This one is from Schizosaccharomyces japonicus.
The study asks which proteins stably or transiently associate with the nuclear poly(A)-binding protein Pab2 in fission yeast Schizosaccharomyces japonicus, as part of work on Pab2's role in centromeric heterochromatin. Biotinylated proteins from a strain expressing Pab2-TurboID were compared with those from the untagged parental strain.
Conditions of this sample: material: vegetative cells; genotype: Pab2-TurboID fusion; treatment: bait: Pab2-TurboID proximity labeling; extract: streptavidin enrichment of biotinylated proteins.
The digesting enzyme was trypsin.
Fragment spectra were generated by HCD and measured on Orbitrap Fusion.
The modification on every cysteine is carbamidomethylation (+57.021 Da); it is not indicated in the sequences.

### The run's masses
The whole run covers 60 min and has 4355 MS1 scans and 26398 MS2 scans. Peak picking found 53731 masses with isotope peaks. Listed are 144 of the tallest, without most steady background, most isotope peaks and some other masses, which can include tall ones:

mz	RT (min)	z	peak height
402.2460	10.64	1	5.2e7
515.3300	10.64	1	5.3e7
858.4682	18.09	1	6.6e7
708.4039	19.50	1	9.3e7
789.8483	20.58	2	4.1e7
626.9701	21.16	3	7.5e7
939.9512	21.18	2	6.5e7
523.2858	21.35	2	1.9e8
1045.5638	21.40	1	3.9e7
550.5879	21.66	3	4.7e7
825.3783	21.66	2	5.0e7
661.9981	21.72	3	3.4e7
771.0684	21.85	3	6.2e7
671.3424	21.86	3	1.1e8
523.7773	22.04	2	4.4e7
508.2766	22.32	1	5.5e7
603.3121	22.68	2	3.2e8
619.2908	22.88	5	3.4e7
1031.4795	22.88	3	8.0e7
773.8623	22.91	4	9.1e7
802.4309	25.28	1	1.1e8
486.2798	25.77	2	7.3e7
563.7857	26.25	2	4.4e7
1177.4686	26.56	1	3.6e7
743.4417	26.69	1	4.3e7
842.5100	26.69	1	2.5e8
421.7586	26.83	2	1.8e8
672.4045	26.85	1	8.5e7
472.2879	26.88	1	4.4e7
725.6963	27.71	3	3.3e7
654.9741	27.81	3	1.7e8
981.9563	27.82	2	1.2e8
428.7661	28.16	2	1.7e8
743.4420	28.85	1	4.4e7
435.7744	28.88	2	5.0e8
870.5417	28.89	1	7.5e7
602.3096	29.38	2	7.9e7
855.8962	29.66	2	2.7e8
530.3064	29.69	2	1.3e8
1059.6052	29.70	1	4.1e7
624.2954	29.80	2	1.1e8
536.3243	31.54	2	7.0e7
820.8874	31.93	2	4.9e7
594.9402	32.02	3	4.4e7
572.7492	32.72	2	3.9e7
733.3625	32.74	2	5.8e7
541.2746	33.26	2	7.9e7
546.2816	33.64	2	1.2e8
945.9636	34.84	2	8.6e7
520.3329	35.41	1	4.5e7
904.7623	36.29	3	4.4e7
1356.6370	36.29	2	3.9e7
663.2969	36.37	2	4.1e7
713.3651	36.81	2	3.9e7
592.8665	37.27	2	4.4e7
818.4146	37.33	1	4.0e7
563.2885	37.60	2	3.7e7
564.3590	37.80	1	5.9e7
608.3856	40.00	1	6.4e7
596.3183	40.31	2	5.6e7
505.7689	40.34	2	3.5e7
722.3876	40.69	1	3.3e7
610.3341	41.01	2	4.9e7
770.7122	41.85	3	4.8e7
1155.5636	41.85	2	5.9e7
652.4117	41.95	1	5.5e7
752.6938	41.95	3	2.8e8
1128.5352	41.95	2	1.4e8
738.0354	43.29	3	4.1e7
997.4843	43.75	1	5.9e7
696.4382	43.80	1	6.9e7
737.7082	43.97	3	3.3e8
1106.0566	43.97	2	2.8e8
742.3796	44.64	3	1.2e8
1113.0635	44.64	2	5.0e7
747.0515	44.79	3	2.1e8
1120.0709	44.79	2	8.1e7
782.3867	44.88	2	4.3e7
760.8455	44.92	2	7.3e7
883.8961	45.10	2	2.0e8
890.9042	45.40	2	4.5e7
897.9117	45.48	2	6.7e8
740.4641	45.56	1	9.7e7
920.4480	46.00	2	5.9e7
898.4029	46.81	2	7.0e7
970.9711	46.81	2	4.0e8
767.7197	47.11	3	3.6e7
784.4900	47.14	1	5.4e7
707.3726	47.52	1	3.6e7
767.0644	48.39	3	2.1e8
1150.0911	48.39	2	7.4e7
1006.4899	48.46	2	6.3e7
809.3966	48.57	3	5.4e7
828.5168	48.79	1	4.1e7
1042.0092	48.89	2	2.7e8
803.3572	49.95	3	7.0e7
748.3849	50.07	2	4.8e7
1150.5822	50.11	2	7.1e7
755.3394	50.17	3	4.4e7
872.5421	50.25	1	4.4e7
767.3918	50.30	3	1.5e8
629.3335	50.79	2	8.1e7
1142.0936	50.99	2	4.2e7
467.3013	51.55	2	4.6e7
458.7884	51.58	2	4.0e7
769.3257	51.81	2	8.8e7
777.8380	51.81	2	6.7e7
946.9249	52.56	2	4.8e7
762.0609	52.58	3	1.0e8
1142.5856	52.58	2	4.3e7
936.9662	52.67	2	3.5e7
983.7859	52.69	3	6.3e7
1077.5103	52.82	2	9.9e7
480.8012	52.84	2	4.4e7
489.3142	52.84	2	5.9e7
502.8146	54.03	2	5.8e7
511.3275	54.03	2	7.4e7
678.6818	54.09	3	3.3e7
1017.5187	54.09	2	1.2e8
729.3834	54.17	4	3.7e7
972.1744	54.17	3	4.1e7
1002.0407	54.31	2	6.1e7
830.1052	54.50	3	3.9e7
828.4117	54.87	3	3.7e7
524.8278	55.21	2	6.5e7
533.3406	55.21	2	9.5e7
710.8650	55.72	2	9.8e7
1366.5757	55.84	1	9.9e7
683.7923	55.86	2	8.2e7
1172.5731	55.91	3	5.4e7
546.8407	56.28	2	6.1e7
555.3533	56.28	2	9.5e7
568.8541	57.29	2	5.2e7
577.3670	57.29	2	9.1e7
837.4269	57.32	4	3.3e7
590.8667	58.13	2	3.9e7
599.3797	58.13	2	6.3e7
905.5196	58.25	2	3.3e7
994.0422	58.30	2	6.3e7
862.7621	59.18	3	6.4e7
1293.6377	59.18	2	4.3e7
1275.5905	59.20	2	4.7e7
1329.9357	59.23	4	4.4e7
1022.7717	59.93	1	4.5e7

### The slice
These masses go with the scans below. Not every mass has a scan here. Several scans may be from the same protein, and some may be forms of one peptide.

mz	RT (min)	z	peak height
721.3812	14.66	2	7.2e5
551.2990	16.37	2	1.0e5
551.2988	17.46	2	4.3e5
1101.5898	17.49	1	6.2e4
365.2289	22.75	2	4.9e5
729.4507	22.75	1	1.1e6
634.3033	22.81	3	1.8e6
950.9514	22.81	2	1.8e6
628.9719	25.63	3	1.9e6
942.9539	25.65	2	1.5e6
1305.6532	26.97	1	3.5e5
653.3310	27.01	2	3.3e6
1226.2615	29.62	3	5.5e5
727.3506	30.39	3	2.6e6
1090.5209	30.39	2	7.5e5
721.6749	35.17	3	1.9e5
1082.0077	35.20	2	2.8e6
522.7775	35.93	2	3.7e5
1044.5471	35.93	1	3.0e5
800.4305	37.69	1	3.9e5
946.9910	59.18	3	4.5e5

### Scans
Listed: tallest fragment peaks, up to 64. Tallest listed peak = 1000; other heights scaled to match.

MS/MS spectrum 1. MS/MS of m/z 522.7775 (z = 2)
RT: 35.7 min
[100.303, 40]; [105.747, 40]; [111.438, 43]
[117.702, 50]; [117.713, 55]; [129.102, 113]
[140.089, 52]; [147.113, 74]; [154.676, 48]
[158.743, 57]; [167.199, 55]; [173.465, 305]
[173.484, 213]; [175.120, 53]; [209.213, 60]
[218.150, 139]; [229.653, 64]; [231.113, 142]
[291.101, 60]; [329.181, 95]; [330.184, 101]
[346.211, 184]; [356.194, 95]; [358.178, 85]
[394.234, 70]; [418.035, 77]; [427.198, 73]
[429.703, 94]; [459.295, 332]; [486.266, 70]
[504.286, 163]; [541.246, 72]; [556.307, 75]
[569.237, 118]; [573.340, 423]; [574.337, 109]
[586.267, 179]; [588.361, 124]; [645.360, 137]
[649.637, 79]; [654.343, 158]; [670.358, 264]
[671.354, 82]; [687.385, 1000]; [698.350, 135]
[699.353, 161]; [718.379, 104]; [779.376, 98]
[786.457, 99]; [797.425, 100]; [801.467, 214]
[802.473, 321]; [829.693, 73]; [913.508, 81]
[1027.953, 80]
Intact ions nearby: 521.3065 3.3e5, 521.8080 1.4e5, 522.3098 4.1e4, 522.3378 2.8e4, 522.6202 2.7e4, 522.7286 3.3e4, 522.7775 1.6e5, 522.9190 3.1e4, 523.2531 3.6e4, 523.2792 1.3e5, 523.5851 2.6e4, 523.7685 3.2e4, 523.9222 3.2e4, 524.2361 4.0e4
Annotation:
| m/z | ion |
|---|---|
| 147.113 | y1 |
| 218.150 | y2 |
| 346.211 | y3 |
| 459.295 | y4 |
| 573.340 | y5 |
| 687.385 | y6 |
| 786.457 | y7 |
| 358.178 | b3 |
| 586.267 | b5 |
| 699.353 | b6 |
| 129.102 | y1-H2O |
| 329.181 | y3-NH3 |
| 556.307 | y5-NH3 |
| 670.358 | y6-NH3 |
| 569.237 | b5-NH3 |
| 231.113 | a2 |
| 330.184 | a3 |
| 671.354 | a6 |
| 356.194 | int NIQ |
Peptide call: (-17.03)-QFVNNIQAK (0.99)
From: GYF domain-containing protein (mpd2, B6K087)

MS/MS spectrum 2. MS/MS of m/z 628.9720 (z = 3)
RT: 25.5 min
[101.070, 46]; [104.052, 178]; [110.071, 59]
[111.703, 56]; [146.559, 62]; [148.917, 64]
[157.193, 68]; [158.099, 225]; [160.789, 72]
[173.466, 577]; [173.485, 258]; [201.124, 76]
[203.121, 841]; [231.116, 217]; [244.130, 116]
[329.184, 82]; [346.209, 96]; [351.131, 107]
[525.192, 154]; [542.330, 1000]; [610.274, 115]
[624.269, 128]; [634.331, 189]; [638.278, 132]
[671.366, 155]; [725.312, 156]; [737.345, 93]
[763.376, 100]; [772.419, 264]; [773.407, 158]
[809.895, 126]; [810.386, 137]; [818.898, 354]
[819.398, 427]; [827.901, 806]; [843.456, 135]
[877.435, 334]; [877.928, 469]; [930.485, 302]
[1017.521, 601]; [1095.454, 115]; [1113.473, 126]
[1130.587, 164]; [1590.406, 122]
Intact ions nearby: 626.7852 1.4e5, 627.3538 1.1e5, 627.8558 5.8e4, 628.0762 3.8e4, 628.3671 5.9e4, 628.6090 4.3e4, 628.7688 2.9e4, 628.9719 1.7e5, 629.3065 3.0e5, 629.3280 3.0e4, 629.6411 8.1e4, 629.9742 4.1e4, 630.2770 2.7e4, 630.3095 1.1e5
Annotation:
| m/z | ion |
|---|---|
| 346.209 | y3 |
| 542.330 | y5 |
| 671.366 | y6 |
| 772.419 | y7 |
| 843.456 | y8 |
| 930.485 | y9 |
| 1017.521 | y10 |
| 1130.587 | y11 |
| 634.331 | y12 2+ |
| 763.376 | y14 2+ |
| 827.901 | y15 2+ |
| 877.435 | y16 2+ |
| 231.116 | b2 |
| 1113.473 | b10 |
| 201.124 | y2-NH3 |
| 329.184 | y3-NH3 |
| 818.898 | y15-H2O 2+ |
| 819.398 | y15-NH3 2+ |
| 203.121 | a2 |
| 525.192 | int EEEH |
| 101.070 | imm(Q) |
| 104.052 | imm(M) |
| 110.071 | imm(H) |
| 877.928 | y16 2+ 13C |
Peptide call: MVEEEHLSSATEPVQAK (0.99)
From: GYF domain-containing protein (mpd2, B6K087)

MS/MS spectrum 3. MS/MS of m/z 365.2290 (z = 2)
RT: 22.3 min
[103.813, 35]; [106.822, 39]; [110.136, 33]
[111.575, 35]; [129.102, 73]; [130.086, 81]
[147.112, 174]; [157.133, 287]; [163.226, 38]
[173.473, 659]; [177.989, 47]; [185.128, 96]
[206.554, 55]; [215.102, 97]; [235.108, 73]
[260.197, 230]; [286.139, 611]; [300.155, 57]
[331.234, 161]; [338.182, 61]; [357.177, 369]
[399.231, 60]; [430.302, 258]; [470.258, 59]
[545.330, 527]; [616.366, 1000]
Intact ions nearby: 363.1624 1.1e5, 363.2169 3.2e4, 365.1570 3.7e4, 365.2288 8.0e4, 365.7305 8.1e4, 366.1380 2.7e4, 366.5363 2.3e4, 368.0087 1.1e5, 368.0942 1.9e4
Annotation:
| m/z | ion |
|---|---|
| 147.112 | y1 |
| 260.197 | y2 |
| 331.234 | y3 |
| 430.302 | y4 |
| 545.330 | y5 |
| 616.366 | y6 |
| 185.128 | b2 |
| 300.155 | b3 |
| 470.258 | b5 |
| 129.102 | y1-H2O |
| 130.086 | y1-NH3 |
| 157.133 | a2 |
| 215.102 | int DV |
| 286.139 | int ADV |
| 357.177 | int ADVA |
Peptide call: LADVAIK (0.99)
From: GYF domain-containing protein (mpd2, B6K087)

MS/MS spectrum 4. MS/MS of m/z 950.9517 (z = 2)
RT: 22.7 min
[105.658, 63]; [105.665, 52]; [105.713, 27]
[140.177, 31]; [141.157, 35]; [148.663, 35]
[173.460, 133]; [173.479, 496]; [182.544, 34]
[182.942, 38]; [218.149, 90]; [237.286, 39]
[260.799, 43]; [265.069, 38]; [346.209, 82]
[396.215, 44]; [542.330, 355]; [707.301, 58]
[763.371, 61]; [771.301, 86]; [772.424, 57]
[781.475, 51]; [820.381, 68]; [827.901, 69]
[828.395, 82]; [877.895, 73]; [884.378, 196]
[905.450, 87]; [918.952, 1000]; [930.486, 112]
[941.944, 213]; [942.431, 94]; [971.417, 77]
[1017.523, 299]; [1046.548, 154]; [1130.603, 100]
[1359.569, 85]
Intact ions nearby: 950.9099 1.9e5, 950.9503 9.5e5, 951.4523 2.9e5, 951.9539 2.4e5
Relative to scan 2, this peptide measures about 15.99 Da heavier. Shared peaks include scan 2's y3, y5, y7, y9, y10, y11, y14 2+ and y15 2+.
Annotation:
| m/z | ion |
|---|---|
| 218.149 | y2 |
| 346.209 | y3 |
| 542.330 | y5 |
| 772.424 | y7 |
| 930.486 | y9 |
| 1017.523 | y10 |
| 1130.603 | y11 |
| 763.371 | y14 2+ |
| 827.901 | y15 2+ |
| 771.301 | b6 |
| 884.378 | b7 |
| 971.417 | b8 |
| 1359.569 | b12 |
| 877.895 | b16 2+ |
| 707.301 | b6-CH4SO |
| 820.381 | b7-CH4SO |
| 918.952 | p-CH4SO 2+ |
| 941.944 | p-H2O 2+ |
| 942.431 | p-NH3 2+ |
Peptide call: M(+15.99)VEEEHLSSATEPVQAK (0.99)
From: GYF domain-containing protein (mpd2, B6K087)

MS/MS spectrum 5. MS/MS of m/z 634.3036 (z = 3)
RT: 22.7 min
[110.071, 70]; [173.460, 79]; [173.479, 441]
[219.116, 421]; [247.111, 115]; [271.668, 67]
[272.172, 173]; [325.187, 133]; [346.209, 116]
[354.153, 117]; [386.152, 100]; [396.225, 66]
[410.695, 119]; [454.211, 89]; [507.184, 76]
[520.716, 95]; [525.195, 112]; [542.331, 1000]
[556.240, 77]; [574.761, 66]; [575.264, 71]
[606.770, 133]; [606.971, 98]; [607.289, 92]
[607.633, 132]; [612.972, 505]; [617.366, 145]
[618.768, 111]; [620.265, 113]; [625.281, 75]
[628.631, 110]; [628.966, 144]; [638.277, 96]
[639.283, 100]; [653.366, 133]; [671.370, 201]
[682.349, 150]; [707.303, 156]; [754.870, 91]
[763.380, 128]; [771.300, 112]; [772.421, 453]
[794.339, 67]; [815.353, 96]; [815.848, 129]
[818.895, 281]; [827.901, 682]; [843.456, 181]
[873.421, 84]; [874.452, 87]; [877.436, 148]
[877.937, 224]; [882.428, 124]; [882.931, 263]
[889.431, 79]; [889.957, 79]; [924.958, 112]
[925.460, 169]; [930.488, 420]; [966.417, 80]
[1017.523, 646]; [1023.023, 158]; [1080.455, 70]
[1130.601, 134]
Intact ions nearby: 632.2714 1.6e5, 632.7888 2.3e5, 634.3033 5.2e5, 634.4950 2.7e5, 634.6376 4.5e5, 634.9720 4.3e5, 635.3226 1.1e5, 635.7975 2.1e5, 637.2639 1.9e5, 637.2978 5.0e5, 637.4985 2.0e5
Same neutral mass as scan 4, in a different charge state and at about the same time. Shared peaks include that scan's y3, y5, y7, y9, y10, y11, y14 2+ and y15 2+.
Annotation:
| m/z | ion |
|---|---|
| 346.209 | y3 |
| 542.331 | y5 |
| 271.668 | y5 2+ |
| 671.370 | y6 |
| 772.421 | y7 |
| 843.456 | y8 |
| 930.488 | y9 |
| 1017.523 | y10 |
| 1130.601 | y11 |
| 763.380 | y14 2+ |
| 827.901 | y15 2+ |
| 877.436 | y16 2+ |
| 247.111 | b2 |
| 771.300 | b6 |
| 386.152 | b6 2+ |
| 653.366 | y6-H2O |
| 754.870 | y14-NH3 2+ |
| 818.895 | y15-H2O 2+ |
| 707.303 | b6-CH4SO |
| 520.716 | b9-H2O 2+ |
| 556.240 | b10-H2O 2+ |
| 606.770 | b11-H2O 2+ |
| 219.116 | a2 |
| 612.972 | p-CH4SO 3+ |
| 628.631 | p-NH3 3+ |
| 325.187 | int PVQ |
| 396.225 | int PVQA |
| 525.195 | int EEEH |
| 110.071 | imm(H) |
| 628.966 | p-NH3 3+ 13C |
| 877.937 | y16 2+ 13C |
Peptide call: M(+15.99)VEEEHLSSATEPVQAK (0.99)
From: GYF domain-containing protein (mpd2, B6K087)

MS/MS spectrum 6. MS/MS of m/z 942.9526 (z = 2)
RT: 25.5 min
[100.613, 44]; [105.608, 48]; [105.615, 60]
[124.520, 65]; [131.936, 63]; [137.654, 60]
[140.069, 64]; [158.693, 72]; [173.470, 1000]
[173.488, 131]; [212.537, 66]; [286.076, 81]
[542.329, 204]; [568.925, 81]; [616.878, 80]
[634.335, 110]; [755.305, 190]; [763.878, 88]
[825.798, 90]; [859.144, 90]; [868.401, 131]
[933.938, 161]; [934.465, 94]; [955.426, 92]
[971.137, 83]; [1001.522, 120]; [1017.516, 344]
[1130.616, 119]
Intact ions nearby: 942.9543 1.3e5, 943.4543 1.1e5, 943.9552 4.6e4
Same neutral mass as scan 2, in a different charge state and at about the same time. Recurring here: that scan's y5, y10 and y12 2+.
Annotation:
| m/z | ion |
|---|---|
| 542.329 | y5 |
| 1017.516 | y10 |
| 1130.616 | y11 |
| 634.335 | y12 2+ |
| 755.305 | b6 |
| 868.401 | b7 |
| 955.426 | b8 |
| 933.938 | p-H2O 2+ |
Peptide call: MVEEEHLSSATEPVQAK (0.90)
From: GYF domain-containing protein (mpd2, B6K087)

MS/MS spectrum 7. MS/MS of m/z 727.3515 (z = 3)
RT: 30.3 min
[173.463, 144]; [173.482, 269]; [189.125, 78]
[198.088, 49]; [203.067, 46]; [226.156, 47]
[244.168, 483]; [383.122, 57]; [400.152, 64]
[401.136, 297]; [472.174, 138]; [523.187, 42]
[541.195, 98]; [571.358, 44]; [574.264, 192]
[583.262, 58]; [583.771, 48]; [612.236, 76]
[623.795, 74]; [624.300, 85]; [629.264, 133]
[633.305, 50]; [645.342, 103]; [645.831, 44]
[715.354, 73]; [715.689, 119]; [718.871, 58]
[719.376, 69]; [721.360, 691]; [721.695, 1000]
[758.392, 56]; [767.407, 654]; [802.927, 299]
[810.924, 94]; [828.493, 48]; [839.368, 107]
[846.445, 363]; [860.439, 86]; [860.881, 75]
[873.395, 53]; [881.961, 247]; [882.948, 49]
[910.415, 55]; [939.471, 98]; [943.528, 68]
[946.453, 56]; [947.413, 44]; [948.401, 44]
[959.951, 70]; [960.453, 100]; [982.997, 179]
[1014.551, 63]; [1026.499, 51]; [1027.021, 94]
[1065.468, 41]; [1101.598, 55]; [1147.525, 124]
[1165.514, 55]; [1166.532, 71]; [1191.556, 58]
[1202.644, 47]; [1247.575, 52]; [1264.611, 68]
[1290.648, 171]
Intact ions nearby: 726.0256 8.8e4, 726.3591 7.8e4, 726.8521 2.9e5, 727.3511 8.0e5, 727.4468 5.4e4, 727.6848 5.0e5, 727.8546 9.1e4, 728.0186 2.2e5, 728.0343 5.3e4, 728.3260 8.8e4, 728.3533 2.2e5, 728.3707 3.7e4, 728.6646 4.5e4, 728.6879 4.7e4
Annotation:
| m/z | ion |
|---|---|
| 244.168 | y2 |
| 571.358 | y5 |
| 828.493 | y7 |
| 943.528 | y8 |
| 1014.551 | y9 |
| 1101.598 | y10 |
| 1202.644 | y11 |
| 645.342 | y12 2+ |
| 718.871 | y13 2+ |
| 767.407 | y14 2+ |
| 802.927 | y15 2+ |
| 846.445 | y16 2+ |
| 881.961 | y17 2+ |
| 939.471 | y18 2+ |
| 982.997 | y19 2+ |
| 1026.499 | y20 2+ |
| 1166.532 | b12 |
| 226.156 | y2-H2O |
| 758.392 | y14-H2O 2+ |
| 198.088 | b2-H2O |
| 400.152 | b4-H2O |
| 401.136 | b4-NH3 |
| 472.174 | b5-NH3 |
| 629.264 | b7-H2O |
| 873.395 | b9-H2O |
| 860.881 | b17-H2O 2+ |
| 910.415 | b18-H2O 2+ |
| 959.951 | b19-H2O 2+ |
| 960.453 | b19-NH3 2+ |
| 721.360 | p-H2O 3+ |
| 721.695 | p-NH3 3+ |
| 719.376 | y13 2+ 13C |
Peptide call: QSSDASAPFSTSADKEEVVPK (0.99)
From: GYF domain-containing protein (mpd2, B6K087)

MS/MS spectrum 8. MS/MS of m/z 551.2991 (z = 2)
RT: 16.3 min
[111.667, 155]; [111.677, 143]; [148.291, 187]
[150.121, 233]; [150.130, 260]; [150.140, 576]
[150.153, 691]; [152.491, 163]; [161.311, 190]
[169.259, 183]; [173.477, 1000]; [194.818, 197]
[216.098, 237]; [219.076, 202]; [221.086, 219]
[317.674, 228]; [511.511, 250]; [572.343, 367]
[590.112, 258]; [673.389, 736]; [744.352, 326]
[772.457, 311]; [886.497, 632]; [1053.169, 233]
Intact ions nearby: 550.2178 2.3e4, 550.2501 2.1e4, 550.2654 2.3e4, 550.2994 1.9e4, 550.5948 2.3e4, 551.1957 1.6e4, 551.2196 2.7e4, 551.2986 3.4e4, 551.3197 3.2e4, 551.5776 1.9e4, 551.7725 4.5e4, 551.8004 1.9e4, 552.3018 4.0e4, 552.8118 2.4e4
Annotation:
| m/z | ion |
|---|---|
| 572.343 | y6 |
| 673.389 | y7 |
| 772.457 | y8 |
| 886.497 | y9 |
| 216.098 | b2 |
Peptide call: SQNVTAASPVK (0.90)
From: GYF domain-containing protein (mpd2, B6K087)

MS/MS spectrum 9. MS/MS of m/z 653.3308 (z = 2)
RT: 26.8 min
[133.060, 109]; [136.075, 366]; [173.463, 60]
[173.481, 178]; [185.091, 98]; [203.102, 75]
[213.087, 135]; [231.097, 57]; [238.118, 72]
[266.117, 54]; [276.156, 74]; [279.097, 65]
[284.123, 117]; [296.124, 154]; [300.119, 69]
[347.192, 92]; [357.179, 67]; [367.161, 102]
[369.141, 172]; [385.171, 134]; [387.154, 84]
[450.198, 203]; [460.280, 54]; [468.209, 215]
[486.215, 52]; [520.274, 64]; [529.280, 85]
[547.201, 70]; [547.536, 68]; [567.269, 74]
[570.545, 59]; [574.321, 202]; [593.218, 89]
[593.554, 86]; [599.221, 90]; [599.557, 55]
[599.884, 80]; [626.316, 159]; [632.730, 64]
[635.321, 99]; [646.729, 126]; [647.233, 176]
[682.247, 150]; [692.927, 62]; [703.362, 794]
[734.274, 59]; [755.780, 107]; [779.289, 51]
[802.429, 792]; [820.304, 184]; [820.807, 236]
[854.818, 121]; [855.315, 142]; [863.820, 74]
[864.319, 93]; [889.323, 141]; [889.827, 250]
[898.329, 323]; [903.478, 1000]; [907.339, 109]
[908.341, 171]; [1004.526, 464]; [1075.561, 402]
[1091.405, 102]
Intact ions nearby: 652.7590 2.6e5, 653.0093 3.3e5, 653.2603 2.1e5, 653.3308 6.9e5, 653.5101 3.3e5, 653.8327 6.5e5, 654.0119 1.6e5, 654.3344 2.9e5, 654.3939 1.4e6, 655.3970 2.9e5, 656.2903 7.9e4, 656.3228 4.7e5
Annotation:
| m/z | ion |
|---|---|
| 276.156 | y2 |
| 347.192 | y3 |
| 460.280 | y4 |
| 574.321 | y5 |
| 703.362 | y6 |
| 802.429 | y7 |
| 903.478 | y8 |
| 1004.526 | y9 |
| 1075.561 | y10 |
| 231.097 | b2 |
| 529.280 | y10-H2O 2+ |
| 213.087 | b2-H2O |
| 284.123 | b3-H2O |
| 385.171 | b4-H2O |
| 486.215 | b5-H2O |
| 203.102 | a2 |
| 357.179 | int ENL |
Peptide call: ETATTVENLAEK (0.99)
From: GYF domain-containing protein (mpd2, B6K087)

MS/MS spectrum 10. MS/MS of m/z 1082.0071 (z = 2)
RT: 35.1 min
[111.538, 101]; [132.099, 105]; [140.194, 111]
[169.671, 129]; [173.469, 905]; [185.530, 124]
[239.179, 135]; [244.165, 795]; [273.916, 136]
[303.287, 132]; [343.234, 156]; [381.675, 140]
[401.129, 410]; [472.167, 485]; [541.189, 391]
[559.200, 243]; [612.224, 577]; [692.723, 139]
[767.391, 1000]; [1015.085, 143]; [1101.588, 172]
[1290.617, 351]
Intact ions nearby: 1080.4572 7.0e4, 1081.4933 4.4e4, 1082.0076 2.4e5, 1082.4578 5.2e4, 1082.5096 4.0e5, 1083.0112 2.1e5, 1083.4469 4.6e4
Compared with scan 7, the neutral mass is about 17.03 Da lighter. Shared peaks include scan 7's y2, y10 and y14 2+.
Annotation:
| m/z | ion |
|---|---|
| 244.165 | y2 |
| 343.234 | y3 |
| 1101.588 | y10 |
| 767.391 | y14 2+ |
| 401.129 | b4 |
| 472.167 | b5 |
| 559.200 | b6 |
| 541.189 | b6-H2O |
| 612.224 | b7-H2O |
Peptide call: (-17.03)-QSSDASAPFSTSADKEEVVPK (0.90)
From: GYF domain-containing protein (mpd2, B6K087)

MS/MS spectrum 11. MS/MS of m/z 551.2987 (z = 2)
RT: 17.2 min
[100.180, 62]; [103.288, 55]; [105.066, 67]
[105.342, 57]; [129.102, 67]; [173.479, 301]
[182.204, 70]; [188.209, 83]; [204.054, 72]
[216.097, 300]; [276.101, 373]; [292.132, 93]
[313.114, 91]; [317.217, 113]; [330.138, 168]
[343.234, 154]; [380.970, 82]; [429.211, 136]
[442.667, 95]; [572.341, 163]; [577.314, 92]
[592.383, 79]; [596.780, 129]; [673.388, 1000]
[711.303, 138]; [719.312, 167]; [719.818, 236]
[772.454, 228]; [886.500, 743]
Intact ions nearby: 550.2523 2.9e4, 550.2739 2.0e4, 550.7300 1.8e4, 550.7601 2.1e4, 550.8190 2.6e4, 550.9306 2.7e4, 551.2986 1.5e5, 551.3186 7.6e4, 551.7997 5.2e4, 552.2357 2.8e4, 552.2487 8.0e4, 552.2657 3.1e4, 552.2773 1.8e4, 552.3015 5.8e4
The same precursor as scan 8. Recurring here: that scan's b2, y6, y7, y8 and y9.
Annotation:
| m/z | ion |
|---|---|
| 343.234 | y3 |
| 572.341 | y6 |
| 673.388 | y7 |
| 772.454 | y8 |
| 886.500 | y9 |
| 216.097 | b2 |
| 330.138 | b3 |
| 429.211 | b4 |
| 129.102 | y1-H2O |
| 313.114 | b3-NH3 |
Peptide call: SQNVTAASPVK (0.99)
From: GYF domain-containing protein (mpd2, B6K087)

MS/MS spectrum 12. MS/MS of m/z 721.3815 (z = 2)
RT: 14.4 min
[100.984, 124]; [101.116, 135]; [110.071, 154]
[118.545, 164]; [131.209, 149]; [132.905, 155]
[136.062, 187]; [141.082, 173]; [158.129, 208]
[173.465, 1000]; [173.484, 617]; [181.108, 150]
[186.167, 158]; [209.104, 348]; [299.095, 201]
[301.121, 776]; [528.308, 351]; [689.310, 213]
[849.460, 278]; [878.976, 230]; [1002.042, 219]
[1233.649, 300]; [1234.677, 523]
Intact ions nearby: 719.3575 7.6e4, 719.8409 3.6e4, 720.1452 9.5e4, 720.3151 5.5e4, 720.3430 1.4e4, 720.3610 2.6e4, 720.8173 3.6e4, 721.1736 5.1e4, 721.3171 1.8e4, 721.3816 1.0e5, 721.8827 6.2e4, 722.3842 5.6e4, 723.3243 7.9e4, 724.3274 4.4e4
Annotation:
| m/z | ion |
|---|---|
| 528.308 | y5 |
| 849.460 | y8 |
| 1233.649 | y12 |
| 209.104 | b2 |
| 181.108 | a2 |
| 110.071 | imm(H) |
Peptide call: HAVGVEPSHPANVK (0.60)
From: GYF domain-containing protein (mpd2, B6K087), if the peptide is right

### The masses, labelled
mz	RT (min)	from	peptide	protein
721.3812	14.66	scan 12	HAVGVEPSHPANVK (uncertain)	mpd2, if the peptide is right
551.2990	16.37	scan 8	SQNVTAASPVK	mpd2
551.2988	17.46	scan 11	SQNVTAASPVK	mpd2
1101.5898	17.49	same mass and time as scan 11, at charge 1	SQNVTAASPVK	mpd2
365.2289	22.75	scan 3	LADVAIK	mpd2
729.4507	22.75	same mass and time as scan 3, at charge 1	LADVAIK	mpd2
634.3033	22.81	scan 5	M(+15.99)VEEEHLSSATEPVQAK	mpd2
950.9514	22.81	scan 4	M(+15.99)VEEEHLSSATEPVQAK	mpd2
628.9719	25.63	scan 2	MVEEEHLSSATEPVQAK	mpd2
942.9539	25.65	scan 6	MVEEEHLSSATEPVQAK	mpd2
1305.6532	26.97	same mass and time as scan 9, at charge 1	ETATTVENLAEK	mpd2
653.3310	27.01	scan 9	ETATTVENLAEK	mpd2
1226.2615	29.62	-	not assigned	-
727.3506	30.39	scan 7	QSSDASAPFSTSADKEEVVPK	mpd2
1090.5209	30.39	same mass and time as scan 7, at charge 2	QSSDASAPFSTSADKEEVVPK	mpd2
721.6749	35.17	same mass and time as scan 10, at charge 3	(-17.03)-QSSDASAPFSTSADKEEVVPK	mpd2
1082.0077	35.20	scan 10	(-17.03)-QSSDASAPFSTSADKEEVVPK	mpd2
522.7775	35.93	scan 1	(-17.03)-QFVNNIQAK	mpd2
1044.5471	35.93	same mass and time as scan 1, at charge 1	(-17.03)-QFVNNIQAK	mpd2
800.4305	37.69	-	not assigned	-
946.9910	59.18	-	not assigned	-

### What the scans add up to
- Scans 1, 2, 3, 4, 5, 6, 7, 8, 9, 10 and 11: 6 peptides of GYF domain-containing protein (mpd2, B6K087). These scans cover residues 472-509 and 520-558 of its 943 residues. Scan 12 may belong here too.